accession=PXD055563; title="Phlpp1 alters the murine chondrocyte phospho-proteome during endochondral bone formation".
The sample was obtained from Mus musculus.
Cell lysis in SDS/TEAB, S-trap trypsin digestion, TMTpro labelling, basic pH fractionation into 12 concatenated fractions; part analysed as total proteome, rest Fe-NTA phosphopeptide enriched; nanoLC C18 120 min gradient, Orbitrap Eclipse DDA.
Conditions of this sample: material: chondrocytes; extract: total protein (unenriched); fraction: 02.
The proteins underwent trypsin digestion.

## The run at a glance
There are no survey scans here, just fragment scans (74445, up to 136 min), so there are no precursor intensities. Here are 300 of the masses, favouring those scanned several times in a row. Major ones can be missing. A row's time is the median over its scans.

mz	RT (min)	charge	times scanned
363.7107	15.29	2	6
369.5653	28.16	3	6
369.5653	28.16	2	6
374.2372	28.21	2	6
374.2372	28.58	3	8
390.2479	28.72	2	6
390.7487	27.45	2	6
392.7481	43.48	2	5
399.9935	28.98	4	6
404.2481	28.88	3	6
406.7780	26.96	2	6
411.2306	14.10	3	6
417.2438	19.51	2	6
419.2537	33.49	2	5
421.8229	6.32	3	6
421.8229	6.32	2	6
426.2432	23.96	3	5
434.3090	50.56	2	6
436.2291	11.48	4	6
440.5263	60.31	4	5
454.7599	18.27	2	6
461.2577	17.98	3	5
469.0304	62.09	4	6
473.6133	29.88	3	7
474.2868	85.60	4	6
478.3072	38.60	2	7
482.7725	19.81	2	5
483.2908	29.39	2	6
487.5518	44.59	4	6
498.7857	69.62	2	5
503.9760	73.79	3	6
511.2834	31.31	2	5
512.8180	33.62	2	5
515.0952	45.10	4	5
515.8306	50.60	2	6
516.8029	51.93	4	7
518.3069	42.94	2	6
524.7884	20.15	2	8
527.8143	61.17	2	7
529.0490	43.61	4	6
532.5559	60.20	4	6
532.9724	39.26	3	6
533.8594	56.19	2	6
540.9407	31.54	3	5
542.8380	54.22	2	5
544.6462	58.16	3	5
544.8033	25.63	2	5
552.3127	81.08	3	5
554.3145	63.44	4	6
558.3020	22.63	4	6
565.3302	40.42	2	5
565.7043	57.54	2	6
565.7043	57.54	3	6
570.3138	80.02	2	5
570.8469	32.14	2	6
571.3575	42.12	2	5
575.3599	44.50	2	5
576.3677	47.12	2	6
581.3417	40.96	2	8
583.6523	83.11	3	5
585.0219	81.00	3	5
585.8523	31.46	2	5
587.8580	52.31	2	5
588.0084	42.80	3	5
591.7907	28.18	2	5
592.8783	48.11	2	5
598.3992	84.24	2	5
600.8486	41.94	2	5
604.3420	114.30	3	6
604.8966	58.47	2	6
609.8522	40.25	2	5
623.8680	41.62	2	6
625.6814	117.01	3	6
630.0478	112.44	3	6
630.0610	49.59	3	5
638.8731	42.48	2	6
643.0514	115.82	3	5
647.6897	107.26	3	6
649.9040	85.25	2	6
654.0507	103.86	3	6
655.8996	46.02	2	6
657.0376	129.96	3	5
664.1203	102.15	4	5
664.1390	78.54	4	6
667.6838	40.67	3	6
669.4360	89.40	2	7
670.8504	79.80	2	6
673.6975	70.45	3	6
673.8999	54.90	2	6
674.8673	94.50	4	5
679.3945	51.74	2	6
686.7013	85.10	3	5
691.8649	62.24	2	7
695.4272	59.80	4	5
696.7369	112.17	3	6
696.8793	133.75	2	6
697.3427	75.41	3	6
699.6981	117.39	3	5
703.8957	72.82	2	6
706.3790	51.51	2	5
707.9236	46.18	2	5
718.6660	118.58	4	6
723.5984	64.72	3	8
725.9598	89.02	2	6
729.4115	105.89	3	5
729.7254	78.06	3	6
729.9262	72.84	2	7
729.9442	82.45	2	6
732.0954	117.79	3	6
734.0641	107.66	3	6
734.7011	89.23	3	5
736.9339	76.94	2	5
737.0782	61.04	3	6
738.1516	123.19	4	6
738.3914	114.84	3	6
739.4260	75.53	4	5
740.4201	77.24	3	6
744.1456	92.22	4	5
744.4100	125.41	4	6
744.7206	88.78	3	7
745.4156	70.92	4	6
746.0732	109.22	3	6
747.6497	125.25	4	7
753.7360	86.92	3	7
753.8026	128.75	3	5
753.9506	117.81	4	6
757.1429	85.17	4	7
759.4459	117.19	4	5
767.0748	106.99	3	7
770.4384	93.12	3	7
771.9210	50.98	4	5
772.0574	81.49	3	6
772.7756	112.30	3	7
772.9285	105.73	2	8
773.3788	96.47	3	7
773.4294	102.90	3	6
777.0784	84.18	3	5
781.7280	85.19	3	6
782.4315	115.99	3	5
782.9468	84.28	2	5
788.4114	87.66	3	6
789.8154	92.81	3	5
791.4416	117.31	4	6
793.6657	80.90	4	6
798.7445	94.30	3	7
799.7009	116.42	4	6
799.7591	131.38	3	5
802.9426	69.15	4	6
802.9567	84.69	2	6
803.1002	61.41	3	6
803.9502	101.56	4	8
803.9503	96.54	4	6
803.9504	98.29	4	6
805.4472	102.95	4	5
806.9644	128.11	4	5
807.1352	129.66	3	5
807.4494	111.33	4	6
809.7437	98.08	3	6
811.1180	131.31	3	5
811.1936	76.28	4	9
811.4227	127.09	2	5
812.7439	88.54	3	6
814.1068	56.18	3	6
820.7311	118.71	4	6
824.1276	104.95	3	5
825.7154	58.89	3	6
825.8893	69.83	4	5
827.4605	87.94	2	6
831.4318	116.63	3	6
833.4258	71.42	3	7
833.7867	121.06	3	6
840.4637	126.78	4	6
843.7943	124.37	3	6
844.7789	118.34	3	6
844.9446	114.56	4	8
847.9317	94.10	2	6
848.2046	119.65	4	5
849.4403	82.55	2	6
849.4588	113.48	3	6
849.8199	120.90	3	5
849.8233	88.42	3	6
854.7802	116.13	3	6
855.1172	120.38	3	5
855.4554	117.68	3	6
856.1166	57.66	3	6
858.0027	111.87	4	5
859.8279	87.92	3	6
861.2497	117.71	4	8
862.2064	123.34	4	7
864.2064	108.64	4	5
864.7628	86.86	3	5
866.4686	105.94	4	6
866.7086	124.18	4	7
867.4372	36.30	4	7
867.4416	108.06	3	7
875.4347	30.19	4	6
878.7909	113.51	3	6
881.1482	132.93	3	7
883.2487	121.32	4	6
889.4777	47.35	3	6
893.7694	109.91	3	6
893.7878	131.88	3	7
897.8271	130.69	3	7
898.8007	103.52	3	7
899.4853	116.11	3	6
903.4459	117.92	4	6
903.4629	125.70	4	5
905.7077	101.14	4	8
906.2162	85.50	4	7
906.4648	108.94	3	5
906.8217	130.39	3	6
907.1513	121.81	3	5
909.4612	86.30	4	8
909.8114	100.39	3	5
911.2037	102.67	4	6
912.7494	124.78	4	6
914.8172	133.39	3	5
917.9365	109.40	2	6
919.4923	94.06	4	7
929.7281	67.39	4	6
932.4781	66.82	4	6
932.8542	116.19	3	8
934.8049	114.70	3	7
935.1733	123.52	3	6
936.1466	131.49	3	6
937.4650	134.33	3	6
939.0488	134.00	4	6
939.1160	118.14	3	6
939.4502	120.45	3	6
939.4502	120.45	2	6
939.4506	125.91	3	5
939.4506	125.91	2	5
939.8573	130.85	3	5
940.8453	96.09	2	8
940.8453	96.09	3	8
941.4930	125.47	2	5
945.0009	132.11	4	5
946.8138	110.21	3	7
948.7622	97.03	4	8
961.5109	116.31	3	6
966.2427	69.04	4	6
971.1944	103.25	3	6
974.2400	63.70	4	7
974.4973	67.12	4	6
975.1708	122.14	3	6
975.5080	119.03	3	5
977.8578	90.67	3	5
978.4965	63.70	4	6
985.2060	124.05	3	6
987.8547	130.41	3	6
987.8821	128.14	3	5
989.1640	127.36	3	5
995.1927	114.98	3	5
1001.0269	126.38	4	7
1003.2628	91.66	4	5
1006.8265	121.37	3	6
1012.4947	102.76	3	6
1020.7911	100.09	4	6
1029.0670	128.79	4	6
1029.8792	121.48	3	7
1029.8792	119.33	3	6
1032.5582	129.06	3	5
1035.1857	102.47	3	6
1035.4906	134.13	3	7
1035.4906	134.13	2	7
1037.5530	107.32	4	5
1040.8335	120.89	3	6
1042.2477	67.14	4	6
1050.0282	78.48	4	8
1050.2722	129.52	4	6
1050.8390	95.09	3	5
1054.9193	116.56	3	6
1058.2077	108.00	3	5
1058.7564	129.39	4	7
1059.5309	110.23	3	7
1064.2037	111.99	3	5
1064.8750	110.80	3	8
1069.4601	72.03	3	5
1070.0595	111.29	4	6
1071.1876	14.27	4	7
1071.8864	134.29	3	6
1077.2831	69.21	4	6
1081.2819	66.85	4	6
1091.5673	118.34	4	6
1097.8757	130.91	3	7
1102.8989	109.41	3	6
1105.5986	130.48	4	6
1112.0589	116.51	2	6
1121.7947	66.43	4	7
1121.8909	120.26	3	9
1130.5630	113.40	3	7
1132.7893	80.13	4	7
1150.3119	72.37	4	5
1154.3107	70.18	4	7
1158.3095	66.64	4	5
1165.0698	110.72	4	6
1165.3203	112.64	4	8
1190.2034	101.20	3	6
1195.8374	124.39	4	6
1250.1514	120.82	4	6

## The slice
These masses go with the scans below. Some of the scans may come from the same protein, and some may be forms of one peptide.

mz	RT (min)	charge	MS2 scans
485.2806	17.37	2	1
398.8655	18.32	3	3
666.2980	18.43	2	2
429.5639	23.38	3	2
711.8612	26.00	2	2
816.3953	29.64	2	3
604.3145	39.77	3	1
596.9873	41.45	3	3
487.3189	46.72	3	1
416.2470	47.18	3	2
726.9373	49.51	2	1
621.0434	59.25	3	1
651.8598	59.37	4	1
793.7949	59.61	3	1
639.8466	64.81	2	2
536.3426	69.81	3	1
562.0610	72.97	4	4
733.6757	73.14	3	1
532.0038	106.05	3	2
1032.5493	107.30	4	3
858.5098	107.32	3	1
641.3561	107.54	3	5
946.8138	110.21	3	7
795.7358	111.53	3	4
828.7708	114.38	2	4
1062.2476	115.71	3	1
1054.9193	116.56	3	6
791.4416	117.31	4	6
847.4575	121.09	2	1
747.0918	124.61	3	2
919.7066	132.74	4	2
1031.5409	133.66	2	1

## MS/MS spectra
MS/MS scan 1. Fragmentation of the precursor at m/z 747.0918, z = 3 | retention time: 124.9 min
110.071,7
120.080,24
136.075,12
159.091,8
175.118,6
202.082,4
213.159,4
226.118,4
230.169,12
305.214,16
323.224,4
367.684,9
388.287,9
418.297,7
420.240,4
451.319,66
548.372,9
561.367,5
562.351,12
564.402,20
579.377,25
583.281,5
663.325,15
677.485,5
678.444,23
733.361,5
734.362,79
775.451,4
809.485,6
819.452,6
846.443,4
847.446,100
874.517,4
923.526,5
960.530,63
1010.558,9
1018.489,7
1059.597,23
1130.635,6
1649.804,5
Ions assigned: 451.32 y1, 579.38 y2, 678.44 y3, 809.49 y4, 923.53 y5, 1010.56 y6, 420.24 b1, 663.33 b4, 734.36 b5, 847.45 b6, 960.53 b7, 1059.60 b8, 1130.64 b9, 561.37 y2-H2O, 562.35 y2-NH3, 819.45 a6, 202.08 SN internal, 213.16 LV internal, 305.21 whole tag
Hits:
1. (+304.21)-DDGAAILVAVSNMVQK(+304.21) [confident, 99%]

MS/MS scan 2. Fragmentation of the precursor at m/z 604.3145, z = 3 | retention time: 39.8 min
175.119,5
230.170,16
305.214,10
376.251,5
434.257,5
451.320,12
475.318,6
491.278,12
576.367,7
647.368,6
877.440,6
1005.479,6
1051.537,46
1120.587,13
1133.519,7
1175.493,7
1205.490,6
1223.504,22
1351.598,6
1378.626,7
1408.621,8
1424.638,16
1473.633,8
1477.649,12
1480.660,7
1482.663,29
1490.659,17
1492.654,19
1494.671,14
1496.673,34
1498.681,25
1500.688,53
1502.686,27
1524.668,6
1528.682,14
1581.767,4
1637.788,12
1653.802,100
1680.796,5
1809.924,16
Ions assigned: 451.32 y1, 305.21 whole tag
Hits:
1. (+304.21)-SEEEQSSASVK(+304.21) plus a sodium ion in place of a proton (+21.982 Da), site not determined [tentative, 40%]
2. anything else [tentative, 60%]

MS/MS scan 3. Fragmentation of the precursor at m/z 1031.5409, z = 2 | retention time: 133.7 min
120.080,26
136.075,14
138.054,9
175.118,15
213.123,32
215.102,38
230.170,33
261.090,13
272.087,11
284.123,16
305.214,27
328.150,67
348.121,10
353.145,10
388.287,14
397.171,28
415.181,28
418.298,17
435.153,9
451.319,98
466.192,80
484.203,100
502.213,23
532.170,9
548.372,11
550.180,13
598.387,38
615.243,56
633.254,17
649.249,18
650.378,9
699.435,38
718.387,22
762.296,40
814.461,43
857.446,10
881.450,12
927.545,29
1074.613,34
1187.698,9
Ions assigned: 451.32 y1, 598.39 y2, 699.44 y3, 814.46 y4, 927.55 y5, 1074.61 y6, 1187.70 y7, 213.12 b2, 328.15 b3, 415.18 b4, 502.21 b5, 633.25 b6, 762.30 b7, 397.17 b4-H2O, 484.20 b5-H2O, 615.24 b6-H2O, 215.10 VD internal, 261.09 ME internal, 348.12 SME internal, 435.15 SSME internal, 120.08 immonium F, 305.21 whole tag
Hits:
1. (+42.01)-AVDSSMELLFLDTFK(+304.21) [confident, 99%]

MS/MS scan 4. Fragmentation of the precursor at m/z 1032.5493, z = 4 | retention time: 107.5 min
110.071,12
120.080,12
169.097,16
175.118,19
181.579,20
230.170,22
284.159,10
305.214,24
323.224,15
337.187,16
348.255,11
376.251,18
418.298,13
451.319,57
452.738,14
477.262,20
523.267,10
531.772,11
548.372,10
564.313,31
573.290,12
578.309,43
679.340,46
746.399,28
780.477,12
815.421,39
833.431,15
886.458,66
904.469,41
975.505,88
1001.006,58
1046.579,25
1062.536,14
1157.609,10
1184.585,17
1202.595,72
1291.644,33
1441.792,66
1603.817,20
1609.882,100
Ions assigned: 451.32 y1, 780.48 y4, 1046.58 y6, 1441.79 y10, 1609.88 y12, 477.26 b2, 578.31 b3, 746.40 b5, 833.43 b6, 904.47 b7, 975.51 b8, 1062.54 b9, 1291.64 b12, 1603.82 b15, 1157.61 y7-NH3, 815.42 b6-H2O, 886.46 b7-H2O, 1202.60 b11-H2O, 169.10 PA internal, 284.16 SVP internal, 337.19 PAPA internal, 564.31 PAPAVQ internal, 110.07 immonium H, 305.21 whole tag
Hits:
1. (+304.21)-GDTPASAASTGAAQIISAAGDTLSVPAPAVQHEDTIK(+304.21) [fairly confident, 90%]

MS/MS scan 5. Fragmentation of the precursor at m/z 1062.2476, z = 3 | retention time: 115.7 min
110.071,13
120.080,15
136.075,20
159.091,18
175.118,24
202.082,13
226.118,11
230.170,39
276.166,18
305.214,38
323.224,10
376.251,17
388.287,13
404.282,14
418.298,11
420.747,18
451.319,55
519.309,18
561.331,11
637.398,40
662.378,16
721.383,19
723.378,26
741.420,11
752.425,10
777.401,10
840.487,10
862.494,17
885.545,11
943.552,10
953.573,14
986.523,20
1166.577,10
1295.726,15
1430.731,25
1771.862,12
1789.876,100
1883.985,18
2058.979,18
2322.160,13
Ions assigned: 451.32 y1, 637.40 y2, 1295.73 y8, 376.25 b1, 561.33 b3, 662.38 b4, 862.49 b6, 2322.16 b21, 943.55 b7-H2O, 159.09 immonium W, 305.21 whole tag
Hits:
1. (+304.21)-AGQTVTVWAANAGVTASPPTDLIWK(+304.21), carrying a sodium ion in place of a proton (+21.982 Da) at an undetermined site [tentative, 40%]
2. anything else [tentative, 60%]

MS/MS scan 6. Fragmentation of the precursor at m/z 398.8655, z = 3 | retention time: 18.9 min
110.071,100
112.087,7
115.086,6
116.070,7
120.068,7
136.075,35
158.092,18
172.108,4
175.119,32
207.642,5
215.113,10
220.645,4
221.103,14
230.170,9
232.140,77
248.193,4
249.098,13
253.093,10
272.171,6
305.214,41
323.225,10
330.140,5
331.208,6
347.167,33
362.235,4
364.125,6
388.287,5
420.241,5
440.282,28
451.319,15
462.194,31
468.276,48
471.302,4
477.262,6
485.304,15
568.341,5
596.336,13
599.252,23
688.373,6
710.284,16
Ions assigned: 175.12 y1, 232.14 y2, 347.17 y3, 462.19 y4, 599.25 y5, 468.28 b1, 596.34 b2, 158.09 y1-NH3, 215.11 y2-NH3, 330.14 y3-NH3, 710.28 y6-NH3, 440.28 a1, 568.34 a2, 253.09 HD internal, 110.07 immonium H, 112.09 immonium R-NH3, 136.08 immonium Y, 305.21 whole tag
Hits:
1. (+304.21)-YQHDDGR [confident, 99%]

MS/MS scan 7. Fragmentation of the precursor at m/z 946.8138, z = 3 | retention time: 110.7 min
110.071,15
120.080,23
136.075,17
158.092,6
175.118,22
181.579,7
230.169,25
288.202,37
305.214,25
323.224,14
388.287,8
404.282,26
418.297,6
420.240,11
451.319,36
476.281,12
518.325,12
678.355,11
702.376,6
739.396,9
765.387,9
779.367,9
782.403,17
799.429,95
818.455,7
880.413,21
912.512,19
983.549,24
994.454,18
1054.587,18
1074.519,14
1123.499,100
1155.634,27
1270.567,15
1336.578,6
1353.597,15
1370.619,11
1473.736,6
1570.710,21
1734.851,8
Ions assigned: 175.12 y1, 476.28 y4, 702.38 y6, 799.43 y7, 912.51 y8, 983.55 y9, 1054.59 y10, 1155.63 y11, 404.28 b1, 518.33 b2, 678.36 b3, 765.39 b4, 880.41 b5, 994.45 b6, 1123.50 b7, 1270.57 b8, 1570.71 b11, 158.09 y1-NH3, 782.40 y7-NH3, 1353.60 b9-H2O, 120.08 immonium F, 305.21 whole tag
Hits:
1. (+304.21)-VNC(+57.02)SDNEFTQALTAAIPPESLTR [confident, 99%]

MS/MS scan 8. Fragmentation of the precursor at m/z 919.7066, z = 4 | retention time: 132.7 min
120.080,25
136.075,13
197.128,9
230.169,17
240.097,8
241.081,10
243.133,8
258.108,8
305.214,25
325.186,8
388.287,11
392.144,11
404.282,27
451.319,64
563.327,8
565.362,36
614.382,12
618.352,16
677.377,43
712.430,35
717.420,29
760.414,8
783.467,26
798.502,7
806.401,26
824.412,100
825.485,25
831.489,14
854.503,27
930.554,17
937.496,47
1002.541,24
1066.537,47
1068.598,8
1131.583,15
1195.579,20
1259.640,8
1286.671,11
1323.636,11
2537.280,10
Ions assigned: 451.32 y1, 565.36 y2, 712.43 y3, 783.47 y4, 854.50 y5, 1068.60 y7, 1286.67 y9, 404.28 b1, 677.38 b4, 824.41 b5, 937.50 b6, 1066.54 b7, 1195.58 b8, 1323.64 b9, 760.41 b5-CH4SO, 806.40 b5-H2O, 1002.54 b7-CH4SO, 1131.58 b8-CH4SO, 1259.64 b9-CH4SO, 240.10 EQ-H2O internal, 243.13 LE internal, 258.11 EQ internal, 392.14 FED internal, 120.08 immonium F, 136.08 immonium Y, 305.21 whole tag
Hits:
1. (+304.21)-VGTDM(+15.99)LEEQITAFEDYVQSMDVAAFNK(+304.21) [confident, 99%]

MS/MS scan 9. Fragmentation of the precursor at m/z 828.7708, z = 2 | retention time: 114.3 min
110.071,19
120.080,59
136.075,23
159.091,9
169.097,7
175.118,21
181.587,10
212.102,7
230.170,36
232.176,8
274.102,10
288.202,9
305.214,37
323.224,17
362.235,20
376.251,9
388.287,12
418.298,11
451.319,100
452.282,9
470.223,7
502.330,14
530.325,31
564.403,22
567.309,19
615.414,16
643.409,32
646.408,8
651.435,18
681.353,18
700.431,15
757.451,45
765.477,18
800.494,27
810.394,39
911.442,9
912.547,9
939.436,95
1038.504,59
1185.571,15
Ions assigned: -
Hits: none found
Part of the spectrum fits: (+304.21)-FDGGEEVFLSGEFNSLK(+304.21), 3+, precursor 828.44. Ions: 451.32 y1, 564.40 y2, 567.31 b2, 651.44 y3, 681.35 b4, 765.48 y4, 810.39 b5, 912.55 y5, 939.44 b6, 1038.50 b7, 1185.57 b8

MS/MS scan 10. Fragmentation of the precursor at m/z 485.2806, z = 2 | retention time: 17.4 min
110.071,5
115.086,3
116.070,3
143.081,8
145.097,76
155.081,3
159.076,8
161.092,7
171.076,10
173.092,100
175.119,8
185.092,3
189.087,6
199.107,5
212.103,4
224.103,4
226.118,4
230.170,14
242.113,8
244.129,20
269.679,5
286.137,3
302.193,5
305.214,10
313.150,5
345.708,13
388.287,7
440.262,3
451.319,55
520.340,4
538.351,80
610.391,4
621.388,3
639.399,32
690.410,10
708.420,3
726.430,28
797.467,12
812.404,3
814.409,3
Ions assigned: 451.32 y1, 538.35 y2, 639.40 y3, 726.43 y4, 797.47 y5, 173.09 b2, 244.13 b3, 520.34 y2-H2O, 621.39 y3-H2O, 708.42 y4-H2O, 155.08 b2-H2O, 226.12 b3-H2O, 313.15 b4-H2O, 145.10 a2, 115.09 AA-CO internal, 143.08 AA internal, 159.08 AS internal, 161.09 ST-CO internal, 171.08 ST-H2O internal, 189.09 ST internal, 305.21 whole tag
Hits:
1. TAASTSK(+304.21) [confident, 99%]

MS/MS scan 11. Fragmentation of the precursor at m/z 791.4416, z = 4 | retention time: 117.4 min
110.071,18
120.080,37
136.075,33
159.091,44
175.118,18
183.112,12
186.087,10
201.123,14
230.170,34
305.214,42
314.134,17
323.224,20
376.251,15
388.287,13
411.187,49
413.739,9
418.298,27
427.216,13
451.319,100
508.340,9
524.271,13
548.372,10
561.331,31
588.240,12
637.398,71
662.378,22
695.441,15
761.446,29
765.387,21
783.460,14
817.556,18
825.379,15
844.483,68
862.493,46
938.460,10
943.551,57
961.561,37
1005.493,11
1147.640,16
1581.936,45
Ions assigned: 451.32 y1, 637.40 y2, 376.25 b1, 561.33 b3, 662.38 b4, 761.45 b5, 862.49 b6, 961.56 b7, 1147.64 b8, 844.48 b6-H2O, 943.55 b7-H2O, 183.11 TV-H2O internal, 186.09 GQ internal, 201.12 TV internal, 314.13 PTD internal, 411.19 PPTD internal, 427.22 PTDL internal, 524.27 PPTDL internal, 159.09 immonium W, 305.21 whole tag
Hits:
1. (+304.21)-AGQTVTVWAANAGVTASPPTDLIWK(+304.21) [fairly confident, 90%]

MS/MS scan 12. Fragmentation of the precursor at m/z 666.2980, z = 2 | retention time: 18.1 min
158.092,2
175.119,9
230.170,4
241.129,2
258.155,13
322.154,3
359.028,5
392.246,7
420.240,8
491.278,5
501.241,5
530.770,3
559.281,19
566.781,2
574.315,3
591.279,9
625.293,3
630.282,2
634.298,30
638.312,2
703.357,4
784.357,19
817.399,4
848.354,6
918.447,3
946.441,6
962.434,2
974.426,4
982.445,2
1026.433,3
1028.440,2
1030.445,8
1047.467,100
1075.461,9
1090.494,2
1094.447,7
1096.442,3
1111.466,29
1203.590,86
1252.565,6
Ions assigned: 175.12 y1, 322.15 y2, 420.24 b1, 491.28 b2, 638.31 b3, 158.09 y1-NH3, 258.16 y2-CH4SO, 501.24 y4-CH4SO, 630.28 y5-CH4SO, 848.35 y7-CH4SO, 574.32 b3-CH4SO, 703.36 b4-CH4SO, 817.40 b5-CH4SO, 946.44 b6-CH4SO, 392.25 a1, 634.30 precursor-CH4SO++
Hits:
1. (+304.21)-DAM(+15.99)ENEM(+15.99)R [fairly confident, 90%]

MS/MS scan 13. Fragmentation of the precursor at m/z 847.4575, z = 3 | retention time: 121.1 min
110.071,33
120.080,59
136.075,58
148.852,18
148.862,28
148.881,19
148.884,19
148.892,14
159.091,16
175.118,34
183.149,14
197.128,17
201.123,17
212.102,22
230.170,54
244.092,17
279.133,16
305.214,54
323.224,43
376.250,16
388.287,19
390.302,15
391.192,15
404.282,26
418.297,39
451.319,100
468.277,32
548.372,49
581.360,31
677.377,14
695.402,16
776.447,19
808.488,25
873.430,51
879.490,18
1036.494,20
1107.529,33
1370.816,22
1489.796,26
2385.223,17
Ions assigned: 451.32 y1, 468.28 b1, 873.43 b4, 1036.49 b5, 1107.53 b6, 677.38 y3-NH3, 120.08 immonium F, 136.08 immonium Y, 305.21 whole tag
Hits:
1. (+304.21)-YFEEYALVGQDILENK(+304.21) picked at isotope +1 [leaning, 75%]
2. anything else [doubtful, 25%]

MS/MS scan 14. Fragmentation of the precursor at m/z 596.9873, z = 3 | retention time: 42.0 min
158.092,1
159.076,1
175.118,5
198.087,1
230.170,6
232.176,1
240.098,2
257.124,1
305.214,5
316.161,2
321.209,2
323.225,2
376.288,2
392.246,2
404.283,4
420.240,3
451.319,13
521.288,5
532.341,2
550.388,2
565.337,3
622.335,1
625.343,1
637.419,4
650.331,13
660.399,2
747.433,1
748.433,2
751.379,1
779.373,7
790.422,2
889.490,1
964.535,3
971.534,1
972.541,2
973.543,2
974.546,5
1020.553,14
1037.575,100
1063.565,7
Ions assigned: 451.32 y1, 550.39 y2, 637.42 y3, 392.25 b1, 521.29 b2, 650.33 b3, 779.37 b4, 622.34 a3, 751.38 a4, 305.21 whole tag
Hits:
1. (+304.21)-SEEEQSSASVK(+304.21) [confident, 99%]

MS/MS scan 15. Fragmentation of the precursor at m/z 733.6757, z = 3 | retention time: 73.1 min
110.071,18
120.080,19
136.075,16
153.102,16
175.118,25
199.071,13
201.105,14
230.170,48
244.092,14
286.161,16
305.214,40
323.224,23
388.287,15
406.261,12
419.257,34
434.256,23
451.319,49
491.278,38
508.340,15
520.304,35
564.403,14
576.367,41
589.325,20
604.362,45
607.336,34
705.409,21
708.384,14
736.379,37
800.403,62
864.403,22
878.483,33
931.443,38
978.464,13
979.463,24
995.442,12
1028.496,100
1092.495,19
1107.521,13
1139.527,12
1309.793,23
Ions assigned: 175.12 y1, 864.40 y7, 995.44 y8, 1092.50 y9, 419.26 b1, 520.30 b2, 607.34 b3, 736.38 b4, 979.46 b6, 1107.52 b7, 800.40 y7-CH4SO, 931.44 y8-CH4SO, 1028.50 y9-CH4SO, 589.33 b3-H2O, 708.38 a4, 305.21 whole tag
Hits:
1. (+304.21)-NTSEQDQPMGGWEM(+15.99)IR [confident, 98%]

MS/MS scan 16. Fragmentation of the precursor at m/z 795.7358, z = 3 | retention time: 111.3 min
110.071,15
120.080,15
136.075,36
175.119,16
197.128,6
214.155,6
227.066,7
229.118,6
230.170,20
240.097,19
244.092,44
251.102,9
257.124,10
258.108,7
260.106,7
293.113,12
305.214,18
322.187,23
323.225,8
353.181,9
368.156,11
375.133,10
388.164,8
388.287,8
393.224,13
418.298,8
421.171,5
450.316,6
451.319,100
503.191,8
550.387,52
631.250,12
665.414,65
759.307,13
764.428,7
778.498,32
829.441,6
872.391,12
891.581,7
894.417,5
Ions assigned: 451.32 y1, 550.39 y2, 665.41 y3, 778.50 y4, 891.58 y5, 244.09 b2, 375.13 b3, 503.19 b4, 631.25 b5, 759.31 b6, 872.39 b7, 227.07 b2-NH3, 229.12 LD internal, 240.10 EQ-H2O internal, 257.12 QQ internal, 258.11 EQ internal, 260.11 QM internal, 293.11 YE internal, 388.16 QMQ internal, 421.17 YEQ internal, 136.08 immonium Y, 305.21 whole tag
Hits:
1. DQMQQQLSDYEQLLDVK(+304.21) [confident, 99%]

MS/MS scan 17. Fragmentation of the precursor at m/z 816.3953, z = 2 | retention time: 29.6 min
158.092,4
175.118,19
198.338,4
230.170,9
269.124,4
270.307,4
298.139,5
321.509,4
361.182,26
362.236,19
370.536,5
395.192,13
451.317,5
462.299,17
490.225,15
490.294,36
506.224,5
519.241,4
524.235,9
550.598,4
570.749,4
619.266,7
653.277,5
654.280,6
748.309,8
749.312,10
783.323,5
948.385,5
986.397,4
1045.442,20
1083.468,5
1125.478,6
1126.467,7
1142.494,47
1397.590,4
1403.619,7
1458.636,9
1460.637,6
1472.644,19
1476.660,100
Ions assigned: 175.12 y1, 361.18 y3, 490.23 y4, 619.27 y5, 748.31 y6, 948.39 y8, 1045.44 y9, 1142.49 y10, 362.24 b1, 490.29 b2, 158.09 y1-NH3, 1125.48 y10-NH3, 462.30 a2, 298.14 PAE internal, 395.19 PPAE internal, 524.24 PPAEE internal, 653.28 PPAEEE internal
Hits:
1. (+304.21)-GQPPAEEEEGER [confident, 99%]

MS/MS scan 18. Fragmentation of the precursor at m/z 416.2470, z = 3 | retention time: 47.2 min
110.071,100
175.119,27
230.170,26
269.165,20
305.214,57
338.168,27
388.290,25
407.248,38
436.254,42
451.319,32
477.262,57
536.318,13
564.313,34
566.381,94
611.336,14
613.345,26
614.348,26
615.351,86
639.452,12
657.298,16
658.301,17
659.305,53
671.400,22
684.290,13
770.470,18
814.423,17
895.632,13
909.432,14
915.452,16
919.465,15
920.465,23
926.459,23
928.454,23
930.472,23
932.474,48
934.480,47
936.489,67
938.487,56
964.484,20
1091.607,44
Ions assigned: -
Hits: none found

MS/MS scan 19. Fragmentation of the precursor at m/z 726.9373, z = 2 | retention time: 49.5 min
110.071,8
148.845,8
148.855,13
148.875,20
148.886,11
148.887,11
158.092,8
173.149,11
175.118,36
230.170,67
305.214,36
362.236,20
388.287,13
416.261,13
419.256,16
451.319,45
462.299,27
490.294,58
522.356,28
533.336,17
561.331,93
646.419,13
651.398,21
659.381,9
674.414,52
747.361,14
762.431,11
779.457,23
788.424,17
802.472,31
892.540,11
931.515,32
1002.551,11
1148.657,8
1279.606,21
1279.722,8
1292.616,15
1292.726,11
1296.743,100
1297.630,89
Ions assigned: 451.32 y1, 522.36 y2, 651.40 y3, 779.46 y4, 892.54 y5, 362.24 b1, 419.26 b2, 490.29 b3, 561.33 b4, 674.41 b5, 802.47 b6, 931.52 b7, 1002.55 b8, 762.43 y4-NH3, 462.30 a3, 533.34 a4, 646.42 a5, 305.21 whole tag
Hits:
1. (+304.21)-GGAAIQEAK(+304.21) [confident, 99%]

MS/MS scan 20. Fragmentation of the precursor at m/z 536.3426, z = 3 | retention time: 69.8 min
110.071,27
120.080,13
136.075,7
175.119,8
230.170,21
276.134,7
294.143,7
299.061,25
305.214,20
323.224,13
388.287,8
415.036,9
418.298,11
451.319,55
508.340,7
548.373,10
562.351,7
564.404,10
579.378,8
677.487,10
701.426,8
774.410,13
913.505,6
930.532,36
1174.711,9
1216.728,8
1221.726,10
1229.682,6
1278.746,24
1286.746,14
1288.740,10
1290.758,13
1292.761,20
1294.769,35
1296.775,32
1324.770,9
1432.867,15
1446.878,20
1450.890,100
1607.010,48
Ions assigned: 451.32 y1, 564.40 y2, 677.49 y3, 418.30 b1, 562.35 b3, 930.53 b6, 701.43 b4-NH3, 913.51 b6-NH3, 1607.01 precursor, 305.21 whole tag
Hits:
1. (+304.21)-LGSRPDLIK(+304.21) [confident, 99%]

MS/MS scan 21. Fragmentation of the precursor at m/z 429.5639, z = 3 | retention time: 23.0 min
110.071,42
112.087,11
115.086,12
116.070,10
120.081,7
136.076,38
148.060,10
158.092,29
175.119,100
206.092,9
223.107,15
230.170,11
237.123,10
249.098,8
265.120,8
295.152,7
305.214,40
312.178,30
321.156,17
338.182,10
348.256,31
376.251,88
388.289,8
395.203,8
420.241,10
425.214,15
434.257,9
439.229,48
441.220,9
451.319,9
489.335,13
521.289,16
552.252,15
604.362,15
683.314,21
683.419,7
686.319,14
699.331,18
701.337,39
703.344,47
Ions assigned: 175.12 y1, 312.18 y2, 441.22 y3, 376.25 b1, 489.34 b2, 604.36 b3, 158.09 y1-NH3, 295.15 y2-NH3, 552.25 y4-NH3, 348.26 a1, 110.07 immonium H, 112.09 immonium R-NH3, 305.21 whole tag
Hits:
1. (+304.21)-AIDNQEHR [confident, 99%]

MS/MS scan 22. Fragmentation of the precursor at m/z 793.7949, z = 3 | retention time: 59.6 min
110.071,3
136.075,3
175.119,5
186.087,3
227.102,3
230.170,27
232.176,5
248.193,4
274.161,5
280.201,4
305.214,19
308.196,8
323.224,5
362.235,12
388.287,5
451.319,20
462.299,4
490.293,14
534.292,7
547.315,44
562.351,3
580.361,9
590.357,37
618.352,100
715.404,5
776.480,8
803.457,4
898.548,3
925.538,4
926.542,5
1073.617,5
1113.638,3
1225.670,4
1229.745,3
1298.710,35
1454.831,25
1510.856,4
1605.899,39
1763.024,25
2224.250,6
Ions assigned: 451.32 y1, 580.36 y2, 1454.83 y7, 362.24 b1, 490.29 b2, 547.32 b3, 618.35 b4, 715.40 b5, 925.54 b7, 562.35 y2-H2O, 462.30 a2, 590.36 a4, 186.09 QG internal, 227.10 PE internal, 308.20 PPL internal, 534.29 PPLPE internal, 305.21 whole tag
Hits:
1. (+304.21)-GQGAPPLPESEK(+304.21)EK(+304.21) [confident, 99%]

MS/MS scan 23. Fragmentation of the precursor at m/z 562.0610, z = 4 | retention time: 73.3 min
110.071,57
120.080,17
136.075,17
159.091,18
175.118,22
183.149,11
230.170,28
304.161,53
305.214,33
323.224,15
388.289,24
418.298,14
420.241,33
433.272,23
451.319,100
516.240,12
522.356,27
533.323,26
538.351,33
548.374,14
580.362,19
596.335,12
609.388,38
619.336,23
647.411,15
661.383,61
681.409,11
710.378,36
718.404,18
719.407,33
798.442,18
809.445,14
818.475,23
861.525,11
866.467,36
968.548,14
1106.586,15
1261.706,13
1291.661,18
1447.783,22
Ions assigned: 175.12 y1, 304.16 y2, 516.24 y4, 1261.71 y8, 1447.78 y9, 420.24 b1, 533.32 b2, 661.38 b3, 798.44 b4, 110.07 immonium H, 159.09 immonium W, 305.21 whole tag
Hits:
1. (+304.21)-DIQHWEALK(+304.21)PDER [confident, 99%]

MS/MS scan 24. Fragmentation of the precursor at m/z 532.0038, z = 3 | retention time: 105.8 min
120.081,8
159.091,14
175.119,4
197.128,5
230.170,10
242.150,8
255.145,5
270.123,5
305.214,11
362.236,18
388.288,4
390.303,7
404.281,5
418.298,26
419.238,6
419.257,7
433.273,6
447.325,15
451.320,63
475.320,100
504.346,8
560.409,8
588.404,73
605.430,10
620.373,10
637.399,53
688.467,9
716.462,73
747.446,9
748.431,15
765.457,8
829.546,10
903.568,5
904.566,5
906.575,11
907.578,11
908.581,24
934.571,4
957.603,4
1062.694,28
Ions assigned: 451.32 y1, 637.40 y2, 765.46 y3, 362.24 b1, 475.32 b2, 588.40 b3, 716.46 b4, 829.55 b5, 957.60 b6, 620.37 y2-NH3, 747.45 y3-H2O, 748.43 y3-NH3, 447.33 a2, 560.41 a3, 688.47 a4, 242.15 LQ internal, 159.09 immonium W, 305.21 whole tag
Hits:
1. (+304.21)-GLLQLQWK(+304.21) [confident, 99%]

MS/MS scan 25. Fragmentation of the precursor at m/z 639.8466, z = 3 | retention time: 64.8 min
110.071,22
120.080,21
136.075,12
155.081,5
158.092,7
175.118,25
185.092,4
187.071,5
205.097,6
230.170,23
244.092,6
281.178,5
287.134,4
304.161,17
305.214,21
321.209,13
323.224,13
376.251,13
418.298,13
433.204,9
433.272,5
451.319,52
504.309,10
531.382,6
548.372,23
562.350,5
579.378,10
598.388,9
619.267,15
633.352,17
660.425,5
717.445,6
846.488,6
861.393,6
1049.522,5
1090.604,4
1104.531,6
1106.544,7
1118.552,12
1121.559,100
Ions assigned: -
Hits: none found
Part of the spectrum fits: (+304.21)-LLEGEEER, 2+, precursor 639.85. Ions: 175.12 y1, 304.16 y2, 433.20 y3, 531.38 b2, 619.27 y5, 660.43 b3, 717.45 b4, 846.49 b5, 861.39 y7

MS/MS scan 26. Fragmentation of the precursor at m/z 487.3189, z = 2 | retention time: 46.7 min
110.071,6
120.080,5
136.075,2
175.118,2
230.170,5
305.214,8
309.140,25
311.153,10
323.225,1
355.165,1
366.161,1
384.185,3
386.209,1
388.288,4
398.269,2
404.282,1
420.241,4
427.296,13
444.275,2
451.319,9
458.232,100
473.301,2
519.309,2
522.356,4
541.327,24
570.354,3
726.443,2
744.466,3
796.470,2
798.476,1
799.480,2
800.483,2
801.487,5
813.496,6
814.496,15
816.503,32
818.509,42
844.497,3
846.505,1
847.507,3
Ions assigned: -
Hits: not identified

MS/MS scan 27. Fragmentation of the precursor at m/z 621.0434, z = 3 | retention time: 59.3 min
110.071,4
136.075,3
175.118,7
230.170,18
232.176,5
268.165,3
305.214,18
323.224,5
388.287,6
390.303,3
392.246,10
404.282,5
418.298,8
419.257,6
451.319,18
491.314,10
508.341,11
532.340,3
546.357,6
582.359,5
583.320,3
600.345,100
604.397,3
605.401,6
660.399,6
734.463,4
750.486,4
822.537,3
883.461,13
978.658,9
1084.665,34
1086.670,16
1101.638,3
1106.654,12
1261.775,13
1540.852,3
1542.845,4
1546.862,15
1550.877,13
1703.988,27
Ions assigned: 175.12 y1, 600.35 y6, 883.46 y9, 418.30 b1, 546.36 b2, 978.66 b3, 1261.78 b6, 583.32 y6-NH3, 390.30 a1, 268.17 PVA internal, 305.21 whole tag
Hits:
1. (+304.21)-LQK(+304.21)PADPVAASR [fairly confident, 90%]

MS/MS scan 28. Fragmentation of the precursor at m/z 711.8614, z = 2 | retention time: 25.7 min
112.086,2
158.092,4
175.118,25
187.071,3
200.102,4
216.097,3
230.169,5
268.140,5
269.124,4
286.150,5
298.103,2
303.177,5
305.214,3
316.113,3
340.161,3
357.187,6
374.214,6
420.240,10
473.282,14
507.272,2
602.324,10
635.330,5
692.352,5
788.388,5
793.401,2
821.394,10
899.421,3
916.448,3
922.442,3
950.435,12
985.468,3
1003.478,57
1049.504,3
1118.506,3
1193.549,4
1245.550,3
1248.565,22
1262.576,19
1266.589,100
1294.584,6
Ions assigned: 175.12 y1, 303.18 y2, 374.21 y3, 473.28 y4, 602.32 y5, 788.39 y7, 916.45 y8, 1003.48 y9, 420.24 b1, 507.27 b2, 635.33 b3, 692.35 b4, 821.39 b5, 950.44 b6, 1049.50 b7, 158.09 y1-NH3, 286.15 y2-NH3, 357.19 y3-NH3, 899.42 y8-NH3, 985.47 y9-H2O, 793.40 a5, 922.44 a6, 187.07 GE internal, 200.10 AQ internal, 216.10 SQ internal, 298.10 GEE-H2O internal, 316.11 GEE internal, 112.09 immonium R-NH3, 305.21 whole tag
Hits:
1. (+304.21)-N(+0.98)SQGEEVAQR [confident, 99%]

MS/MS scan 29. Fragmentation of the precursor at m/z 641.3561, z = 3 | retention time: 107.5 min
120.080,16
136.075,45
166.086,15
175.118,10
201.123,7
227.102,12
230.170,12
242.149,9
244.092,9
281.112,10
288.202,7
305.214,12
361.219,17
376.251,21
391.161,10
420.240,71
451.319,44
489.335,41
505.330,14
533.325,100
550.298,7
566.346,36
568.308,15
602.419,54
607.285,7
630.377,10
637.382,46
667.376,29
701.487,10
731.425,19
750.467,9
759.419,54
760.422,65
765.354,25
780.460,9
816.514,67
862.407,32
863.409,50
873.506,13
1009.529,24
Ions assigned: 451.32 y1, 566.35 y2, 637.38 y3, 750.47 y4, 568.31 b6, 667.38 b7, 780.46 b8, 1009.53 b10, 550.30 b6-H2O, 242.15 a3, 136.08 immonium Y, 305.21 whole tag
Hits:
1. TPAGLQVLNDYLADK(+304.21) [confident, 99%]

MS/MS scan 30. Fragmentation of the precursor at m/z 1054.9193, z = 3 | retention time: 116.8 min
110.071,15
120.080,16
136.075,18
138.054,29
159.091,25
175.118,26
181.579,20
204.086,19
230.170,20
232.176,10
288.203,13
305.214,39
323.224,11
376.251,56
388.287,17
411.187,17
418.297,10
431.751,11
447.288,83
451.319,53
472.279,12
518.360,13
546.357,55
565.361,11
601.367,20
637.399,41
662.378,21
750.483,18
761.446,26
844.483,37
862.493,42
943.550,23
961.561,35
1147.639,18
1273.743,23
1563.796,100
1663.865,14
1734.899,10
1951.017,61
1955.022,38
The same neutral mass as scan 11, at another charge. Shared peaks include scan 11's b1, b4, b5, b6, b7, b8, y1 and y2.
Ions assigned: 451.32 y1, 637.40 y2, 750.48 y3, 1273.74 y8, 376.25 b1, 662.38 b4, 761.45 b5, 862.49 b6, 961.56 b7, 1147.64 b8, 844.48 b6-H2O, 943.55 b7-H2O, 411.19 PPTD internal, 159.09 immonium W, 305.21 whole tag
Hits:
1. (+304.21)-AGQTVTVWAANAGVTASPPTDLIWK(+304.21) [fairly confident, 90%]

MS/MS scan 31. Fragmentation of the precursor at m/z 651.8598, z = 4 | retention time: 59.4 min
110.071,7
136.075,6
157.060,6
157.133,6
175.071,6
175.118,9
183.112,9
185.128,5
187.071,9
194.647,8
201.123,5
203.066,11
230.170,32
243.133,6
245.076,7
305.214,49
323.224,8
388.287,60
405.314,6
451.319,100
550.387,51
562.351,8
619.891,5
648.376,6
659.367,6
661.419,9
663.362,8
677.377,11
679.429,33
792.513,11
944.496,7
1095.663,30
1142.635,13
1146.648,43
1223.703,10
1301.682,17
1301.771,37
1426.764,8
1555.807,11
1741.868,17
Ions assigned: 451.32 y1, 550.39 y2, 679.43 y3, 792.51 y4, 203.07 b2, 1426.76 b7, 1555.81 b8, 1741.87 b10, 661.42 y3-H2O, 175.07 a2, 659.37 EDK(+304.21)-H2O internal, 663.36 DK(+304.21)D internal, 677.38 EDK(+304.21) internal, 1095.66 DK(+304.21)DK(+304.21) internal, 305.21 whole tag
Hits:
1. SDEDK(+304.21)DK(+304.21)EGEALEVK(+304.21) [confident, 99%]

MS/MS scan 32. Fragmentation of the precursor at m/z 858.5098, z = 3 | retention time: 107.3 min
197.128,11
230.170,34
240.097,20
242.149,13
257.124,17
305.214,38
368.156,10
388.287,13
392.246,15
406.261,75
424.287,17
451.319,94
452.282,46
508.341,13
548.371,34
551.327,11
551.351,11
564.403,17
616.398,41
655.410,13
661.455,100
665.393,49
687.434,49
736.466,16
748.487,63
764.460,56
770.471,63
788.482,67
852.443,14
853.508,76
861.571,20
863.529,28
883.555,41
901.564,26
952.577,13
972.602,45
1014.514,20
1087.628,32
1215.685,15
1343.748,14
Ions assigned: 451.32 y1, 564.40 y2, 661.46 y3, 748.49 y4, 861.57 y5, 406.26 b1, 616.40 b3, 687.43 b4, 788.48 b5, 901.56 b6, 972.60 b7, 1087.63 b8, 1215.69 b9, 1343.75 b10, 770.47 b5-H2O, 883.56 b6-H2O, 242.15 QL internal, 257.12 QQ internal, 305.21 whole tag
Hits:
1. (+304.21)-TPLATIADQQQLQLSPLK(+304.21) [confident, 99%]

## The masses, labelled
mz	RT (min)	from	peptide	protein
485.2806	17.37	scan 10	TAASTSK(+304.21)	Slc38a10
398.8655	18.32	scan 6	(+304.21)-YQHDDGR	Gmfb
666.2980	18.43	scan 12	(+304.21)-DAM(+15.99)ENEM(+15.99)R	Immt
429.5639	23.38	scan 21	(+304.21)-AIDNQEHR	Lsm14a
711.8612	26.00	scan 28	(+304.21)-N(+0.98)SQGEEVAQR	Lmnb1
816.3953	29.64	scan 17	(+304.21)-GQPPAEEEEGER	Zc3h4
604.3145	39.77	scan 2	(+304.21)-SEEEQSSASVK(+304.21) with a sodium ion in place of a proton (+21.982 Da) (unlocalised) (only a guess)	Hnrnpc, if the peptide is right
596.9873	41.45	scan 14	(+304.21)-SEEEQSSASVK(+304.21)	Hnrnpc
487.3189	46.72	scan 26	unlabelled	-
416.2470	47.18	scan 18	unlabelled	-
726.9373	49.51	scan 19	(+304.21)-GGAAIQEAK(+304.21)	Slc38a10
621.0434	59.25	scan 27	(+304.21)-LQK(+304.21)PADPVAASR	Zc3h4
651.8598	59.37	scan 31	SDEDK(+304.21)DK(+304.21)EGEALEVK(+304.21)	Tomm70
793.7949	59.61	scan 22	(+304.21)-GQGAPPLPESEK(+304.21)EK(+304.21)	Slc38a10
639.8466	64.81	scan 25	unlabelled	-
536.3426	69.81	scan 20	(+304.21)-LGSRPDLIK(+304.21)	Hsdl1
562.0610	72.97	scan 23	(+304.21)-DIQHWEALK(+304.21)PDER	Rrm2
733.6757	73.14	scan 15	(+304.21)-NTSEQDQPMGGWEM(+15.99)IR	Lmnb1
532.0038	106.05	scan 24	(+304.21)-GLLQLQWK(+304.21)	Tomm70
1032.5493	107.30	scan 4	(+304.21)-GDTPASAASTGAAQIISAAGDTLSVPAPAVQHEDTIK(+304.21)	Immt
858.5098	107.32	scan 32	(+304.21)-TPLATIADQQQLQLSPLK(+304.21)	Rrm2
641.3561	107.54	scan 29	TPAGLQVLNDYLADK(+304.21)	Eef1b
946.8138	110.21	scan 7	(+304.21)-VNC(+57.02)SDNEFTQALTAAIPPESLTR	Immt
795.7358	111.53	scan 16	DQMQQQLSDYEQLLDVK(+304.21)	Lmnb1
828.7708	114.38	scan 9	unlabelled	-
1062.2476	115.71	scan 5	(+304.21)-AGQTVTVWAANAGVTASPPTDLIWK(+304.21) + a sodium ion in place of a proton (+21.982 Da) (site open) (only a guess)	Lmnb1, if the peptide is right
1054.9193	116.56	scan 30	(+304.21)-AGQTVTVWAANAGVTASPPTDLIWK(+304.21)	Lmnb1
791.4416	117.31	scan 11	(+304.21)-AGQTVTVWAANAGVTASPPTDLIWK(+304.21)	Lmnb1
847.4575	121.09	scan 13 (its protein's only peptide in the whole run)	(+304.21)-YFEEYALVGQDILENK(+304.21) picked at isotope +1 (uncertain)	Prim1, if the peptide is right (rests on one peptide)
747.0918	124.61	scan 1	(+304.21)-DDGAAILVAVSNMVQK(+304.21)	Ndufs1
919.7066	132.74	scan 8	(+304.21)-VGTDM(+15.99)LEEQITAFEDYVQSMDVAAFNK(+304.21)	Eef1b
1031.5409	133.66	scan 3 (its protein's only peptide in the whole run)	(+42.01)-AVDSSMELLFLDTFK(+304.21)	Virma (rests on one peptide)

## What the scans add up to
- Scans 4, 7 and 12: 3 peptides of MICOS complex subunit Mic60 (Immt, Q8CAQ8). These scans cover residues 133-169, 472-479 and 600-622 of its 757 residues.
- Scans 8 and 29: 2 peptides of Elongation factor 1-beta (Eef1b, O70251). These scans cover residues 8-22 and 198-224 of its 225 residues.
- Scans 10, 19 and 22: 3 peptides of Solute carrier family 38 member 10 (Slc38a10, Q5I012). These scans cover residues 2-8, 536-549 and 976-984 of its 1090 residues.
- Scans 11, 15, 16, 28 and 30: 4 peptides of Lamin-B1 (Lmnb1, P14733). These scans cover residues 352-368, 459-474, 493-517 and 534-543 of its 588 residues. Scan 5 may belong here too.
- Scans 17 and 27: 2 peptides of Zinc finger CCCH domain-containing protein 4 (Zc3h4, Q6ZPZ3). These scans cover residues 926-937 and 1083-1094 of its 1304 residues.
- Scans 23 and 32: 2 peptides of Ribonucleoside-diphosphate reductase subunit M2 (Rrm2, P11157). These scans cover residues 6-23 and 113-125 of its 390 residues.
- Scans 24 and 31: 2 peptides of Mitochondrial import receptor subunit TOM70 (Tomm70, Q9CZW5). These scans cover residues 282-296 and 520-527 of its 611 residues.